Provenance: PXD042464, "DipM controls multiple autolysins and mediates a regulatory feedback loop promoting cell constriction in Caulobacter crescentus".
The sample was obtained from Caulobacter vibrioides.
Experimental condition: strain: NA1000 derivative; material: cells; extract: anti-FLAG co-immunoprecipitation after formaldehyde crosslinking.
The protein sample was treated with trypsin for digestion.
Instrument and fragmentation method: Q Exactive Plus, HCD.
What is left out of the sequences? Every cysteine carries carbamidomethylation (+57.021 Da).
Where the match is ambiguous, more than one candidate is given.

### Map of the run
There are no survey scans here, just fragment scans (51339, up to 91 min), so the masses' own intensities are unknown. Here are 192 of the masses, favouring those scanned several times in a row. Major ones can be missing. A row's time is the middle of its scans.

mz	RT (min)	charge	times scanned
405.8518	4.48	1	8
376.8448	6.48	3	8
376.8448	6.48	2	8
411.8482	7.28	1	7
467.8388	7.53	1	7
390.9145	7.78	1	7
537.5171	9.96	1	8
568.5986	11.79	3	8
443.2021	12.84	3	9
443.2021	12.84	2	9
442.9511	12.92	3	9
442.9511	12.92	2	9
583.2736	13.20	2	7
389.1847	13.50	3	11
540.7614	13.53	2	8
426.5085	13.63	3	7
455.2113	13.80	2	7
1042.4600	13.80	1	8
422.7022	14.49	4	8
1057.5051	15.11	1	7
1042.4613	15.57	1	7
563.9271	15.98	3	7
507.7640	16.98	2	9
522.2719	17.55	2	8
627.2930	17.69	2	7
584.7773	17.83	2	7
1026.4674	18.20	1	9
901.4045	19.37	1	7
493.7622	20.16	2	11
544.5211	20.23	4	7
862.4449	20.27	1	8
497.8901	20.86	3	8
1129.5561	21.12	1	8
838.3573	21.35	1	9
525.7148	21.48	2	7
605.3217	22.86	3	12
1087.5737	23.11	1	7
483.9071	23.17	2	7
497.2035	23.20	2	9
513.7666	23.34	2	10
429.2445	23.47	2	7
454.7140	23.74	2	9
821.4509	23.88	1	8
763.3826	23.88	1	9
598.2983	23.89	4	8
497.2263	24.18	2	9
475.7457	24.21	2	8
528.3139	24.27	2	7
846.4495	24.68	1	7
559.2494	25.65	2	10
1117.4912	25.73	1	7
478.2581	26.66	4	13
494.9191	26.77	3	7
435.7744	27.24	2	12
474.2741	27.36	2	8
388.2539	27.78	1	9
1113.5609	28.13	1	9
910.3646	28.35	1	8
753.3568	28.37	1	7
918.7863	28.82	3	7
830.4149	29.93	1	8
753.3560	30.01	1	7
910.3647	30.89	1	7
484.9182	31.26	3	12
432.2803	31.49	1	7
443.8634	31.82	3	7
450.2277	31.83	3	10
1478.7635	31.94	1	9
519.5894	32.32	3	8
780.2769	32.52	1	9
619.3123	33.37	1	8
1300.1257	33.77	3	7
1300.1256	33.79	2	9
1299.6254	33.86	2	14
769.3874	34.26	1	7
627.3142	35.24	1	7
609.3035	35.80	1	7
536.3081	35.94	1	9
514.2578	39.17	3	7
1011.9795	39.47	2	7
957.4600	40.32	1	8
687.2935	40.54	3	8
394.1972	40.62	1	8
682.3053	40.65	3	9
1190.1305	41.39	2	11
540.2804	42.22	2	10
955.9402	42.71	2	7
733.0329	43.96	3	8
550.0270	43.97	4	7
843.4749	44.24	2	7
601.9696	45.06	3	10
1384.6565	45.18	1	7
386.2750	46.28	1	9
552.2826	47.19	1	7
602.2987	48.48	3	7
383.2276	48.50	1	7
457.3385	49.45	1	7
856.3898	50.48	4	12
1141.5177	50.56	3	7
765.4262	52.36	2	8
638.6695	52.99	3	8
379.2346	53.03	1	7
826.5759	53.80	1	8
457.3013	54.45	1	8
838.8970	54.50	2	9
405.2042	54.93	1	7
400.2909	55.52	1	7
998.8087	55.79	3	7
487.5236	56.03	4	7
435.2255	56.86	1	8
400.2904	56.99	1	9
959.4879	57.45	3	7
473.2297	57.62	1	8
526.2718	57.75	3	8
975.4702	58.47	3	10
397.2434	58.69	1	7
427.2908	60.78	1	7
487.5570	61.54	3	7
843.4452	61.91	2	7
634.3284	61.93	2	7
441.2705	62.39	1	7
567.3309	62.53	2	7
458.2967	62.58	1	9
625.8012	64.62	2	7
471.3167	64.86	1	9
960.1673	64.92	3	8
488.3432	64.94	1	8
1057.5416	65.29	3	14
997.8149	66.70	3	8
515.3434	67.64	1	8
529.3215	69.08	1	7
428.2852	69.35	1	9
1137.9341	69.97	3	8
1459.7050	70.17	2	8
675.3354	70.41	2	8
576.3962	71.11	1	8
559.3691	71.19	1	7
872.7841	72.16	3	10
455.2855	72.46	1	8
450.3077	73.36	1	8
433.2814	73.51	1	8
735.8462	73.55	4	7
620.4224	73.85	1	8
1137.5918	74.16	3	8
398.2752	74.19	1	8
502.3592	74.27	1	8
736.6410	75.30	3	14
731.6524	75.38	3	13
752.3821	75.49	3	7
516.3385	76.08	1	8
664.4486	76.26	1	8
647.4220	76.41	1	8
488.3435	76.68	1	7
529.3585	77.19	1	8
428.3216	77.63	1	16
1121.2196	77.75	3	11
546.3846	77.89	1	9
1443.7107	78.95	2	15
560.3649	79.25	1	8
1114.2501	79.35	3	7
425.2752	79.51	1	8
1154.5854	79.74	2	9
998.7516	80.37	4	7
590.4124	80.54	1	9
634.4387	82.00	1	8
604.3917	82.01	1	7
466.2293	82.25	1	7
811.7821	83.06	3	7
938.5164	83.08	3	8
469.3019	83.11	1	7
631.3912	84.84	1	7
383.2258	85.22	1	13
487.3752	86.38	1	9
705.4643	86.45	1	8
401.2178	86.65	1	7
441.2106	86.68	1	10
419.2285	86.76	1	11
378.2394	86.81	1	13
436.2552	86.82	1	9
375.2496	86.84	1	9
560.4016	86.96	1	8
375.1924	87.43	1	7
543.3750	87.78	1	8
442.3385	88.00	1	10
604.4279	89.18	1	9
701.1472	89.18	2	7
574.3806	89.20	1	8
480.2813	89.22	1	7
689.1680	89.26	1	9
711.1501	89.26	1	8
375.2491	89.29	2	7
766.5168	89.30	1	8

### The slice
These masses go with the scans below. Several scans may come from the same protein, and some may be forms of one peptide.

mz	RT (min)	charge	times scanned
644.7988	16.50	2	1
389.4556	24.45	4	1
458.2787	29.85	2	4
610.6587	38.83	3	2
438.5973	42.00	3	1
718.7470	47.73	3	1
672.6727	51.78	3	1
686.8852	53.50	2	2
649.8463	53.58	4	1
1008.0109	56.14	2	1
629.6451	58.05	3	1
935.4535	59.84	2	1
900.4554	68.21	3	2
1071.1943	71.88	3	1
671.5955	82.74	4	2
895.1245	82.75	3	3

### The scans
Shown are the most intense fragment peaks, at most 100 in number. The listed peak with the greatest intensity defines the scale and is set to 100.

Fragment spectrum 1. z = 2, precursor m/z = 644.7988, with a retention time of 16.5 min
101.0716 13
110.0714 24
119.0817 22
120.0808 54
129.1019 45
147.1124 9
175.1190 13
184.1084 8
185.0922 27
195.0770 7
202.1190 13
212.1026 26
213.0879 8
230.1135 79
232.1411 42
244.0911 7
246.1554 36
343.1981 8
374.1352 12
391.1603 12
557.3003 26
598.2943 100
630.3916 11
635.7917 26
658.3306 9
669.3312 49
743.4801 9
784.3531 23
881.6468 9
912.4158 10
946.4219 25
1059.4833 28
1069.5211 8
Proposed peptides:
#1 QTFQDAPGPDGR (confident, 99%)
Source protein: Cupin superfamily protein (CCNA_00552, A0A0H3C403)
Fragment matches: 175.1190 = y(1); 232.1411 = y(2); 598.2943 = y(6); 669.3312 = y(7); 784.3531 = y(8); 912.4158 = y(9); 1059.4833 = y(10); 230.1135 = b(2); 212.1026 = b(2)-H2O; 213.0879 = b(2)-NH3; 101.0716 = a(1); 202.1190 = a(2); 635.7917 = prec-H2O++; 244.0911 = QD internal; 391.1603 = FQD internal; 120.0808 = immonium F

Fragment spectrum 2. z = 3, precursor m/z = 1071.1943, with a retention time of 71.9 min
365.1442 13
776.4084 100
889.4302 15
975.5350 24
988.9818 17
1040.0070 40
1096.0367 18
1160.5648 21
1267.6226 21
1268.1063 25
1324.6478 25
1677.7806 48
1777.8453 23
Proposed peptides:
#1 SLSNYLDVELTSLVVDDEEDAKPTAGFQR (fairly confident, 90%)
Source protein: ATP-dependent clp protease ATP-binding subunit ClpA (clpA, A0A0H3C9D6)
Fragment matches: 776.4084 = y(7); 975.5350 = y(9); 1677.7806 = y(15); 988.9818 = y(18)++; 1096.0367 = y(20)++; 1160.5648 = y(21)++; 1267.6226 = y(23)++; 365.1442 = SNY internal

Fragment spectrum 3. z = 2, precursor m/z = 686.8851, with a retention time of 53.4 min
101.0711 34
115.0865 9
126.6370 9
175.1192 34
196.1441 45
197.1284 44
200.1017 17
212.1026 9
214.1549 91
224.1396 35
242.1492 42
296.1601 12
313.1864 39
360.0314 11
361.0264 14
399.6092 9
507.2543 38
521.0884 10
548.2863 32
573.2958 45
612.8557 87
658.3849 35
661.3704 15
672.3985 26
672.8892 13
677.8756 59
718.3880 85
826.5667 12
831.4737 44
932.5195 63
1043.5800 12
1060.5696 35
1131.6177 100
Proposed peptides:
#1 QLAQTLGIEMLR (confident, 99%)
Source protein: ATP-dependent clp protease ATP-binding subunit ClpA (clpA, A0A0H3C9D6)
Fragment matches: 175.1192 = y(1); 548.2863 = y(4); 661.3704 = y(5); 718.3880 = y(6); 831.4737 = y(7); 932.5195 = y(8); 1060.5696 = y(9); 1131.6177 = y(10); 242.1492 = b(2); 313.1864 = b(3); 224.1396 = b(2)-H2O; 296.1601 = b(3)-NH3; 101.0711 = a(1); 214.1549 = a(2); 677.8756 = prec-H2O++; 200.1017 = AQ internal

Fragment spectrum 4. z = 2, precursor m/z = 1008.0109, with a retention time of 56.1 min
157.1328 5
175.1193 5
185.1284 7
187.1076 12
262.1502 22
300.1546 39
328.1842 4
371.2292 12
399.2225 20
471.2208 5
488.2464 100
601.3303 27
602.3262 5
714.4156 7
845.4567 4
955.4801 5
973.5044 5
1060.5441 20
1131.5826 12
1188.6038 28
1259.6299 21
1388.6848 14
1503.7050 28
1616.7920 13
Proposed peptides:
#1 AIDVIDEAGASQMLLPESR (confident, 99%)
Source protein: ATP-dependent clp protease ATP-binding subunit ClpA (clpA, A0A0H3C9D6)
Fragment matches: 175.1193 = y(1); 262.1502 = y(2); 488.2464 = y(4); 601.3303 = y(5); 714.4156 = y(6); 845.4567 = y(7); 973.5044 = y(8); 1060.5441 = y(9); 1131.5826 = y(10); 1188.6038 = y(11); 1259.6299 = y(12); 1388.6848 = y(13); 1503.7050 = y(14); 1616.7920 = y(15); 185.1284 = b(2); 300.1546 = b(3); 399.2225 = b(4); 955.4801 = b(10); 471.2208 = y(4)-NH3; 157.1328 = a(2); 371.2292 = a(4); 328.1842 = IDV internal

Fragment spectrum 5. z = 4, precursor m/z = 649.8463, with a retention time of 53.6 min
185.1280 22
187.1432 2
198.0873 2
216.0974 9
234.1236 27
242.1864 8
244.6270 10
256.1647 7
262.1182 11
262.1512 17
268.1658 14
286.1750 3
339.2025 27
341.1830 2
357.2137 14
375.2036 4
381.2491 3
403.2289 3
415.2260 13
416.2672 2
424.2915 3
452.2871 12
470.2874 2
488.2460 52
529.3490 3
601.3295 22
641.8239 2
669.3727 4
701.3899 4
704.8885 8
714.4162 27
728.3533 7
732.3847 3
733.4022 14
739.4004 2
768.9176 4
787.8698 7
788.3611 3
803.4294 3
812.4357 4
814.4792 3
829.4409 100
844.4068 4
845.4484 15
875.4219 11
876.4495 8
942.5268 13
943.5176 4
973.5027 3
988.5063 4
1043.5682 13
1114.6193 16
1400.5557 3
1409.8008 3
Against scan 4, this peptide measures about 581.35 Da heavier. Shared peaks include that scan's y(2), y(4), y(5), y(6), y(7) and y(8).
Proposed peptides:
#1 KLPDKAIDVIDEAGASQMLLPESR (confident, 99%)
Source protein: ATP-dependent clp protease ATP-binding subunit ClpA (clpA, A0A0H3C9D6)
Fragment matches: 262.1512 = y(2); 488.2460 = y(4); 244.6270 = y(4)++; 601.3295 = y(5); 714.4162 = y(6); 845.4484 = y(7); 973.5027 = y(8); 242.1864 = b(2); 256.1647 = b(7)+++; 669.3727 = b(12)++; 704.8885 = b(13)++; 733.4022 = b(14)++; 768.9176 = b(15)++; 812.4357 = b(16)++; 803.4294 = b(16)-H2O++; 198.0873 = GAS-H2O internal; 216.0974 = GAS internal; 341.1830 = PDK internal

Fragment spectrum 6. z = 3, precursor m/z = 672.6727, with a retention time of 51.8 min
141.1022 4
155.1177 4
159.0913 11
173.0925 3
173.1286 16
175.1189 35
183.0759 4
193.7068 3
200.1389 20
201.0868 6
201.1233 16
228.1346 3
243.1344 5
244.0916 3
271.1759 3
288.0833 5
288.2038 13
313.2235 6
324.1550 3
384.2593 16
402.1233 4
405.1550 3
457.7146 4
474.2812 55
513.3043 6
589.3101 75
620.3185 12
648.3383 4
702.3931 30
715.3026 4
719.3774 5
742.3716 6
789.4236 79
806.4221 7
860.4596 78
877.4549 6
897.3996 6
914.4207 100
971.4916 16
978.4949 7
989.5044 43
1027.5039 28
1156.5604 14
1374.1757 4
Proposed peptides:
#1 KALAENN[+0.9840]GDIEASIDWLR (fairly confident, 85%)
#2 KALAEN[+0.9840]NGDIEASIDWLR (doubtful, 10%)
Source protein: Elongation factor Ts (tsf, B8GWS2)
Fragment matches for the leading candidate: 175.1189 = y(1); 288.2038 = y(2); 474.2812 = y(3); 589.3101 = y(4); 702.3931 = y(5); 789.4236 = y(6); 860.4596 = y(7); 989.5044 = y(8); 200.1389 = b(2); 313.2235 = b(3); 384.2593 = b(4); 513.3043 = b(5); 742.3716 = b(7); 914.4207 = b(9); 457.7146 = b(9)++; 1027.5039 = b(10); 271.1759 = y(2)-NH3; 971.4916 = y(8)-H2O; 897.3996 = b(9)-NH3; 173.0925 = AE-CO internal; 173.1286 = SI-CO internal; 183.0759 = AE-H2O internal; 201.0868 = AE internal; 201.1233 = SI internal; 243.1344 = IE internal; 244.0916 = EN internal; 288.0833 = N[+0.9840]GD internal; 402.1233 = NN[+0.9840]GD internal; 159.0913 = immonium W

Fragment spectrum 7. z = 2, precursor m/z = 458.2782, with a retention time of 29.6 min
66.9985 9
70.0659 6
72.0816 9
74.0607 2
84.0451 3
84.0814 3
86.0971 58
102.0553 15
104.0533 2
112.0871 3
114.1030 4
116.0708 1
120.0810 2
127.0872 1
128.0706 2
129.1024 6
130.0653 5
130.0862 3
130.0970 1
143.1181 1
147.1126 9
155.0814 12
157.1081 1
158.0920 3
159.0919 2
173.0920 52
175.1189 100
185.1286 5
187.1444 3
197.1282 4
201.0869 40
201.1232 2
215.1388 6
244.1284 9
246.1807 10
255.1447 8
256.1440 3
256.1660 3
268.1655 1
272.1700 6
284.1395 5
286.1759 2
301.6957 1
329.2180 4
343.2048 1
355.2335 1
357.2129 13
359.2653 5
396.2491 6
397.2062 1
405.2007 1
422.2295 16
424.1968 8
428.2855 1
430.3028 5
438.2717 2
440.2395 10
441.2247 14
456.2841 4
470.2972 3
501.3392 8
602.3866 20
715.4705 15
Proposed peptides:
#1 AEITAALVK (confident, 99%)
Source protein: Elongation factor Ts (tsf, B8GWS2)
Fragment matches: 147.1126 = y(1); 246.1807 = y(2); 359.2653 = y(3); 430.3028 = y(4); 501.3392 = y(5); 602.3866 = y(6); 301.6957 = y(6)++; 715.4705 = y(7); 201.0869 = b(2); 129.1024 = y(1)-H2O; 130.0862 = y(1)-NH3; 397.2062 = b(4)-H2O; 173.0920 = a(2); 286.1759 = a(3); 185.1286 = AL internal; 187.1444 = IT-CO internal; 197.1282 = IT-H2O internal; 215.1388 = IT internal; 244.1284 = TAA internal; 256.1660 = AAL internal; 355.2335 = AALV internal; 357.2129 = ITAA internal; 72.0816 = immonium V; 74.0607 = immonium T; 84.0451 = immonium E-H2O; 84.0814 = immonium K-NH3; 86.0971 = immonium L/I; 102.0553 = immonium E

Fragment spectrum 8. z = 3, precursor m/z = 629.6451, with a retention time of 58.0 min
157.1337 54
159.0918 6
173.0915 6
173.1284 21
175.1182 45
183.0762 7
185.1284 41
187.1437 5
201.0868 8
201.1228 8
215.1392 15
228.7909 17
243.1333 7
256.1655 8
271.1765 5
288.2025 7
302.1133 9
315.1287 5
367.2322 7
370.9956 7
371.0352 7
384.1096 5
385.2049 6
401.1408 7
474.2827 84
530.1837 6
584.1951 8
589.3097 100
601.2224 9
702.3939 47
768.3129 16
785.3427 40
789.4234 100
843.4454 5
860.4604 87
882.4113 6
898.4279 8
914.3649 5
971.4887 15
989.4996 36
Compared with scan 6, this peptide measures about 129.08 Da lighter. Recurring here: that scan's y(1), y(2), y(3), y(4), y(5), y(6), y(7) and y(8). Moved by the same mass: that scan's b(9) to 785.3427 (b(8) here), b(10) to 898.4279 (b(9) here).
Proposed peptides:
#1 ALAENNGDIEASIDWLR (confident, 99%)
Source protein: Elongation factor Ts (tsf, B8GWS2)
Fragment matches: 175.1182 = y(1); 288.2025 = y(2); 474.2827 = y(3); 589.3097 = y(4); 702.3939 = y(5); 789.4234 = y(6); 860.4604 = y(7); 989.4996 = y(8); 185.1284 = b(2); 256.1655 = b(3); 385.2049 = b(4); 785.3427 = b(8); 898.4279 = b(9); 271.1765 = y(2)-NH3; 971.4887 = y(8)-H2O; 768.3129 = b(8)-NH3; 157.1337 = a(2); 173.0915 = AE-CO internal; 173.1284 = SI-CO internal; 183.0762 = AE-H2O internal; 201.0868 = AE internal; 201.1228 = SI internal; 215.1392 = IE-CO internal; 243.1333 = IE internal; 302.1133 = DW internal; 315.1287 = AEN internal; 401.1408 = NNGD internal; 159.0918 = immonium W

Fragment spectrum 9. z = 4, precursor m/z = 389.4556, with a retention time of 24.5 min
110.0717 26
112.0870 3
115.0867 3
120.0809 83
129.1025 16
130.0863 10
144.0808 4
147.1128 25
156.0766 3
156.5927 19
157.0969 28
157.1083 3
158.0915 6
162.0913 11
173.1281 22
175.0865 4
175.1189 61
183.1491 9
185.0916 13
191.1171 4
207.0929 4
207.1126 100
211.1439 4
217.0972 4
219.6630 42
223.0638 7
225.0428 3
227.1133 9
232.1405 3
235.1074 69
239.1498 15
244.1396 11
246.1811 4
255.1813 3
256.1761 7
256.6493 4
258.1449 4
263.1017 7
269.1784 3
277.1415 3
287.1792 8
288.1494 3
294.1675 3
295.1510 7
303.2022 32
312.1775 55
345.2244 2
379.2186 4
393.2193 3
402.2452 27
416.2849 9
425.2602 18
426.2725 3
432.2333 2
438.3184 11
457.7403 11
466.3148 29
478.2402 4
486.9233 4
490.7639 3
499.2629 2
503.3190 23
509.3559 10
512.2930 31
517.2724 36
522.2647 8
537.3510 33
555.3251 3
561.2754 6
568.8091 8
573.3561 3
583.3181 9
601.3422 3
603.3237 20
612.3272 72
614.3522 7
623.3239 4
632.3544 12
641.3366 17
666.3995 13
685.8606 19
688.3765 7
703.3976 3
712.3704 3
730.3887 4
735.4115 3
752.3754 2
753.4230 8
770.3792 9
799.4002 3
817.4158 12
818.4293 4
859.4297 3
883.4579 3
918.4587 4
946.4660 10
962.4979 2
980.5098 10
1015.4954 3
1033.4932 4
Proposed peptides:
#1 PSFSRPLEESLHR (confident, 99%)
Source protein: ATP-dependent clp protease ATP-binding subunit ClpA (clpA, A0A0H3C9D6)
Fragment matches: 175.1189 = y(1); 312.1775 = y(2); 156.5927 = y(2)++; 425.2602 = y(3); 512.2930 = y(4); 256.6493 = y(4)++; 641.3366 = y(5); 770.3792 = y(6); 883.4579 = y(7); 980.5098 = y(8); 490.7639 = y(8)++; 568.8091 = y(9)++; 612.3272 = y(10)++; 685.8606 = y(11)++; 185.0916 = b(2); 288.1494 = b(5)++; 393.2193 = b(7)++; 457.7403 = b(8)++; 522.2647 = b(9)++; 157.1083 = y(1)-H2O; 158.0915 = y(1)-NH3; 294.1675 = y(2)-H2O; 295.1510 = y(2)-NH3; 623.3239 = y(5)-H2O; 752.3754 = y(6)-H2O; 962.4979 = y(8)-H2O; 603.3237 = y(10)-H2O++; 157.0969 = a(2); 183.1491 = PL-CO internal; 207.1126 = SF-CO internal; 211.1439 = PL internal; 217.0972 = SF-H2O internal; 235.1074 = SF internal; 244.1396 = SR internal; 478.2402 = SFSR internal; 110.0717 = immonium H; 112.0870 = immonium R-NH3; 120.0809 = immonium F
Probably mixed in: VRPLAESIGVK, 3+, precursor 390.24. Ions: 147.1128 = y(1); 246.1811 = y(2); 256.1761 = b(2); 303.2022 = y(3); 416.2849 = y(4); 466.3148 = b(4); 503.3190 = y(5); 537.3510 = b(5); 703.3976 = y(7); 753.4230 = b(7)

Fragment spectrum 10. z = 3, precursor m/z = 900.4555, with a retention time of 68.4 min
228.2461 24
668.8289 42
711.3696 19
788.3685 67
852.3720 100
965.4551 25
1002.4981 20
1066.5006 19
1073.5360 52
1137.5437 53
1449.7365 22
Proposed peptides:
#1 LAGGETVQDHLTNLIATIGENM[+15.9949]MVR (tentative, 45%)
#2 LAGGETVQDHLTNLIATIGENMM[+15.9949]VR (tentative, 45%)
Source protein: Elongation factor Ts (tsf, B8GWS2)
Fragment matches for the leading candidate: 852.3720 = y(7); 965.4551 = y(8); 1066.5006 = y(9); 1137.5437 = y(10); 668.8289 = b(13)++; 1449.7365 = b(14); 788.3685 = y(7)-CH4SO; 1073.5360 = y(10)-CH4SO

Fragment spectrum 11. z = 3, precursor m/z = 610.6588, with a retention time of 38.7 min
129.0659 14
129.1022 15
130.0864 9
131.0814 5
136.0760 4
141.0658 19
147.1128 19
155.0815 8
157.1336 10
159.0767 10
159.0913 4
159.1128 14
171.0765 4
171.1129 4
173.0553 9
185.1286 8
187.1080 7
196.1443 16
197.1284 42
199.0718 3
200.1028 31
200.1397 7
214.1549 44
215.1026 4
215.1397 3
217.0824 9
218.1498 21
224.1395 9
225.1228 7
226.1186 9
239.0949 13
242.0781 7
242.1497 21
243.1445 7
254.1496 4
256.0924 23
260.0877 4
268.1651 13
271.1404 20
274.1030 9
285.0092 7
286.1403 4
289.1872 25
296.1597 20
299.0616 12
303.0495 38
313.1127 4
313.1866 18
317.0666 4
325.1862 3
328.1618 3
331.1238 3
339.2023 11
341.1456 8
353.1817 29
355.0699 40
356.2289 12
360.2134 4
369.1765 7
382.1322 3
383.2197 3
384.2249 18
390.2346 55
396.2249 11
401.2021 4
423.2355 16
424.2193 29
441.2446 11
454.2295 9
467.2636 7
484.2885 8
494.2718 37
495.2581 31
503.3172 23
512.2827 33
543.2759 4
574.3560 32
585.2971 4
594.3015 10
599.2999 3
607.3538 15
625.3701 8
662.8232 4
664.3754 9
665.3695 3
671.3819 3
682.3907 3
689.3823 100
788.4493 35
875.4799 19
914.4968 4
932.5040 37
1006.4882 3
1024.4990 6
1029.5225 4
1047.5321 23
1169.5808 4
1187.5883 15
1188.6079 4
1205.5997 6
Proposed peptides:
#1 QIAGAALGTDGSVDAITAAK (confident, 99%)
Source protein: Elongation factor Ts (tsf, B8GWS2)
Fragment matches: 147.1128 = y(1); 218.1498 = y(2); 289.1872 = y(3); 390.2346 = y(4); 503.3172 = y(5); 574.3560 = y(6); 689.3823 = y(7); 788.4493 = y(8); 875.4799 = y(9); 932.5040 = y(10); 1047.5321 = y(11); 1205.5997 = y(13); 242.1497 = b(2); 313.1866 = b(3); 441.2446 = b(5); 512.2827 = b(6); 625.3701 = b(7); 682.3907 = b(8); 129.1022 = y(1)-H2O; 130.0864 = y(1)-NH3; 200.1397 = y(2)-H2O; 187.1080 = y(4)-NH3++; 914.4968 = y(10)-H2O; 1029.5225 = y(11)-H2O; 1187.5883 = y(13)-H2O; 594.3015 = y(13)-H2O++; 224.1395 = b(2)-H2O; 225.1228 = b(2)-NH3; 296.1597 = b(3)-NH3; 353.1817 = b(4)-NH3; 423.2355 = b(5)-H2O; 424.2193 = b(5)-NH3; 494.2718 = b(6)-H2O; 495.2581 = b(6)-NH3; 607.3538 = b(7)-H2O; 664.3754 = b(8)-H2O; 1024.4990 = b(12)-H2O; 214.1549 = a(2); 484.2885 = a(6); 129.0659 = AG internal; 131.0814 = GT-CO internal; 141.0658 = GT-H2O internal; 157.1336 = IA-CO internal; 159.0767 = GT internal; 171.1129 = LG internal; 173.0553 = DG internal; 185.1286 = IA internal; 197.1284 = IT-H2O internal; 199.0718 = TD-H2O internal; 200.1028 = AGA internal; 215.1026 = VD internal; 215.1397 = IT internal; 217.0824 = TD internal; 242.0781 = DGS-H2O internal; 256.0924 = GTD-H2O internal; 260.0877 = DGS internal; 271.1404 = AGAA internal; 274.1030 = GTD internal; 286.1403 = VDA internal; 331.1238 = GTDG internal; 401.2021 = DAIT internal

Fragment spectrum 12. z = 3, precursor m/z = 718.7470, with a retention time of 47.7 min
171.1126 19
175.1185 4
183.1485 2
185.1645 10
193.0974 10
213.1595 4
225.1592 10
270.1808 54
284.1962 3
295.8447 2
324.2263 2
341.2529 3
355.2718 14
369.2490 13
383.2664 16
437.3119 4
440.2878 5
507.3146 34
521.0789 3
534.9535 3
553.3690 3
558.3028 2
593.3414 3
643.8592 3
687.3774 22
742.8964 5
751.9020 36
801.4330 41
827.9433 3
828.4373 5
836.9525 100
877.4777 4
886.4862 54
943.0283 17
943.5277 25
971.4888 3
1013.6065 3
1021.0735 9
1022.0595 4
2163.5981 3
Proposed peptides:
#1 IGVLVAVESTGDKAALRELGR (confident, 99%)
Source protein: Elongation factor Ts (tsf, B8GWS2)
Fragment matches: 175.1185 = y(1); 507.3146 = y(9)++; 593.3414 = y(11)++; 643.8592 = y(12)++; 687.3774 = y(13)++; 751.9020 = y(14)++; 801.4330 = y(15)++; 836.9525 = y(16)++; 886.4862 = y(17)++; 943.0283 = y(18)++; 1021.0735 = y(20)++; 171.1126 = b(2); 270.1808 = b(3); 383.2664 = b(4); 553.3690 = b(6); 742.8964 = y(14)-H2O++; 827.9433 = y(16)-H2O++; 828.4373 = y(16)-NH3++; 877.4777 = y(17)-H2O++; 355.2718 = a(4); 185.1645 = VL-CO internal; 213.1595 = VL internal; 284.1962 = LVA internal; 369.2490 = GVLV internal; 943.5277 = y(18)++ isotope

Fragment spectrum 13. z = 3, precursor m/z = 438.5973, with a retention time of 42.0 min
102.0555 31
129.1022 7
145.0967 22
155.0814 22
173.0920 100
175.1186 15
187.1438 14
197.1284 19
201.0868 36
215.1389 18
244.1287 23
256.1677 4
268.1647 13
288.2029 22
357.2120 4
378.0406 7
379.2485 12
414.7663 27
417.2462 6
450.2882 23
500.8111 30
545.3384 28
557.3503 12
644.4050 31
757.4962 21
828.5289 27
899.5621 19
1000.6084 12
Compared with scan 7, the neutral mass is about 398.23 Da heavier. Recurring here: that scan's b(2). Moved by the same mass: scan 7's y(1) to 545.3384 (y(4) here), y(2) to 644.4050 (y(5) here), y(3) to 757.4962 (y(6) here), y(4) to 828.5289 (y(7) here), y(5) to 899.5621 (y(8) here).
Proposed peptides:
#1 AEITAALVKELR (confident, 99%)
Source protein: Elongation factor Ts (tsf, B8GWS2)
Fragment matches: 175.1186 = y(1); 288.2029 = y(2); 417.2462 = y(3); 545.3384 = y(4); 644.4050 = y(5); 757.4962 = y(6); 379.2485 = y(6)++; 828.5289 = y(7); 414.7663 = y(7)++; 899.5621 = y(8); 450.2882 = y(8)++; 1000.6084 = y(9); 500.8111 = y(9)++; 557.3503 = y(10)++; 201.0868 = b(2); 173.0920 = a(2); 187.1438 = IT-CO internal; 197.1284 = IT-H2O internal; 215.1389 = IT internal; 244.1287 = TAA internal; 357.2120 = VKE internal; 102.0555 = immonium E

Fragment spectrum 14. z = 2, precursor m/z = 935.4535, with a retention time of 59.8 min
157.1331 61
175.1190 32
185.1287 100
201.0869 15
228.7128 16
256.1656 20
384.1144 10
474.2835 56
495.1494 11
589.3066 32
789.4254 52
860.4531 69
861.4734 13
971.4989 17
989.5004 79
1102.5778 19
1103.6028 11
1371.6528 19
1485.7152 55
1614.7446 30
Relative to scan 8, the neutral mass is about 17.02 Da lighter. Shared peaks include scan 8's b(2), b(3), y(1), y(3), y(4), y(6), y(7) and y(8).
Proposed peptides:
#1 ALAENN[-17.0265]GDIEASIDWLR (leaning, 65%)
#2 ALAEN[-17.0265]NGDIEASIDWLR (doubtful, 5%)
Source protein: Elongation factor Ts (tsf, B8GWS2), if the peptide is right
Fragment matches for the leading candidate: 175.1190 = y(1); 474.2835 = y(3); 589.3066 = y(4); 789.4254 = y(6); 860.4531 = y(7); 989.5004 = y(8); 1102.5778 = y(9); 1371.6528 = y(12); 1485.7152 = y(13); 1614.7446 = y(14); 185.1287 = b(2); 256.1656 = b(3); 971.4989 = y(8)-H2O; 157.1331 = a(2); 201.0869 = AE internal; 384.1144 = NN[-17.0265]GD internal

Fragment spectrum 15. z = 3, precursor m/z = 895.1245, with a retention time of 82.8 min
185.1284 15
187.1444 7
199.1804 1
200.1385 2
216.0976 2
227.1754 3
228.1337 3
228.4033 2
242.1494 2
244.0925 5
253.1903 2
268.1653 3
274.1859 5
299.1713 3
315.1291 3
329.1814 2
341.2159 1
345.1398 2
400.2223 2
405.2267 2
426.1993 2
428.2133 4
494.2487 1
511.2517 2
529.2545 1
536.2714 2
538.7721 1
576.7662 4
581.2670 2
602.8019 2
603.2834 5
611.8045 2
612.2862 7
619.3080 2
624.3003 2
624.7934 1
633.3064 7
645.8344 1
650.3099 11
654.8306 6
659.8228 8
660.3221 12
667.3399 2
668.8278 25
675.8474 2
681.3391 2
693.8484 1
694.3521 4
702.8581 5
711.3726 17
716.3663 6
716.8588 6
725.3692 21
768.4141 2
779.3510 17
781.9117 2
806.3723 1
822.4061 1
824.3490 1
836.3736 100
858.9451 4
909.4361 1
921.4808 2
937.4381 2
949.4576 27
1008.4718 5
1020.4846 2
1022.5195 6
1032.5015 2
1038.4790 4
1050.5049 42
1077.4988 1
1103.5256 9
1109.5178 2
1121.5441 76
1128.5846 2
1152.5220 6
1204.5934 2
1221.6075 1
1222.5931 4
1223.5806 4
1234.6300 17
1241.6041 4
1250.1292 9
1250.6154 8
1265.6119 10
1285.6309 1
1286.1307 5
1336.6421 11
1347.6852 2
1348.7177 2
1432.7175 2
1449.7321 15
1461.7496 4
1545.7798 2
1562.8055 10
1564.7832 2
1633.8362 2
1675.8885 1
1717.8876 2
Proposed peptides:
#1 LAGGETVQDHLTNLIATIGENMMVR (confident, 99%)
Source protein: Elongation factor Ts (tsf, B8GWS2)
Fragment matches: 274.1859 = y(2); 405.2267 = y(3); 536.2714 = y(4); 650.3099 = y(5); 779.3510 = y(6); 836.3736 = y(7); 949.4576 = y(8); 1050.5049 = y(9); 1234.6300 = y(11); 1461.7496 = y(13); 1675.8885 = y(15); 1128.5846 = y(20)++; 1221.6075 = y(22)++; 1250.1292 = y(23)++; 1285.6309 = y(24)++; 185.1284 = b(2); 242.1494 = b(3); 299.1713 = b(4); 428.2133 = b(5); 529.2545 = b(6); 1008.4718 = b(10); 1121.5441 = b(11); 1222.5931 = b(12); 611.8045 = b(12)++; 1336.6421 = b(13); 668.8278 = b(13)++; 1449.7321 = b(14); 725.3692 = b(14)++; 1562.8055 = b(15); 781.9117 = b(15)++; 1633.8362 = b(16); 1032.5015 = y(9)-H2O; 1103.5256 = y(10)-H2O; 1241.6041 = y(23)-NH3++; 511.2517 = b(6)-H2O; 1204.5934 = b(12)-H2O; 602.8019 = b(12)-H2O++; 659.8228 = b(13)-H2O++; 1432.7175 = b(14)-NH3; 716.3663 = b(14)-H2O++; 716.8588 = b(14)-NH3++; 1545.7798 = b(15)-NH3; 1717.8876 = b(17)-NH3; 858.9451 = b(17)-H2O++; 199.1804 = LI-CO internal; 200.1385 = VQ-CO internal; 216.0976 = TN internal; 227.1754 = LI internal; 228.1337 = VQ internal; 244.0925 = QD internal; 315.1291 = AGGE internal; 329.1814 = TVQ internal; 341.2159 = NLI internal; 345.1398 = GGET internal; 660.3221 = b(13)-H2O++ isotope

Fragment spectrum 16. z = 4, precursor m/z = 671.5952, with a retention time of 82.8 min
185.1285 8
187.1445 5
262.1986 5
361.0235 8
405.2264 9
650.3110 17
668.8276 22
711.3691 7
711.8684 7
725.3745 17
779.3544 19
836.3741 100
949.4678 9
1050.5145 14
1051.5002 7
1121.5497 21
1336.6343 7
The same neutral mass as scan 15, in a different charge state and at about the same time. Recurring here: scan 15's b(13)++, b(14)++, y(3), y(5), y(6), y(7), y(8) and y(9).
Proposed peptides:
#1 LAGGETVQDHLTNLIATIGENMMVR (fairly confident, 90%)
Source protein: Elongation factor Ts (tsf, B8GWS2)
Fragment matches: 405.2264 = y(3); 650.3110 = y(5); 779.3544 = y(6); 836.3741 = y(7); 949.4678 = y(8); 1050.5145 = y(9); 185.1285 = b(2); 1121.5497 = b(11); 1336.6343 = b(13); 668.8276 = b(13)++; 725.3745 = b(14)++

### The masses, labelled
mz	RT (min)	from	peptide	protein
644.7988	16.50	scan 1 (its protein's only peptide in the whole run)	QTFQDAPGPDGR	Cupin superfamily protein (A0A0H3C403) (rests on one peptide)
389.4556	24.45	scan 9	PSFSRPLEESLHR	clpA
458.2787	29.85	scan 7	AEITAALVK	tsf
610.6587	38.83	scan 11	QIAGAALGTDGSVDAITAAK	tsf
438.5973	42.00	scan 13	AEITAALVKELR	tsf
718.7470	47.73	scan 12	IGVLVAVESTGDKAALRELGR	tsf
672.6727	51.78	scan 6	KALAENN[+0.9840]GDIEASIDWLR (site uncertain)	tsf
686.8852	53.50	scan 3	QLAQTLGIEMLR	clpA
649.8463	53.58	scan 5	KLPDKAIDVIDEAGASQMLLPESR	clpA
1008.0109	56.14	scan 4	AIDVIDEAGASQMLLPESR	clpA
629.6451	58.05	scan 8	ALAENNGDIEASIDWLR	tsf
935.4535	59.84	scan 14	ALAENN[-17.0265]GDIEASIDWLR (uncertain)	tsf, if the peptide is right
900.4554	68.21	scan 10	LAGGETVQDHLTNLIATIGENM[+15.9949]MVR (site uncertain)	tsf
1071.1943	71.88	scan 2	SLSNYLDVELTSLVVDDEEDAKPTAGFQR	clpA
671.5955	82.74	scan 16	LAGGETVQDHLTNLIATIGENMMVR	tsf
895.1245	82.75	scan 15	LAGGETVQDHLTNLIATIGENMMVR	tsf

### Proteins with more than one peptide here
- Scans 2, 3, 4, 5 and 9: 5 peptides of ATP-dependent clp protease ATP-binding subunit ClpA (clpA, A0A0H3C9D6). These scans cover residues 2-14, 59-87, 405-428 and 519-530 of its 776 residues.
- Scans 6, 7, 8, 10, 11, 12, 13, 15 and 16: 7 peptides of Elongation factor Ts (tsf, B8GWS2). These scans cover residues 2-13, 25-42, 99-143 and 170-190 of its 312 residues. Scan 14 may belong here too.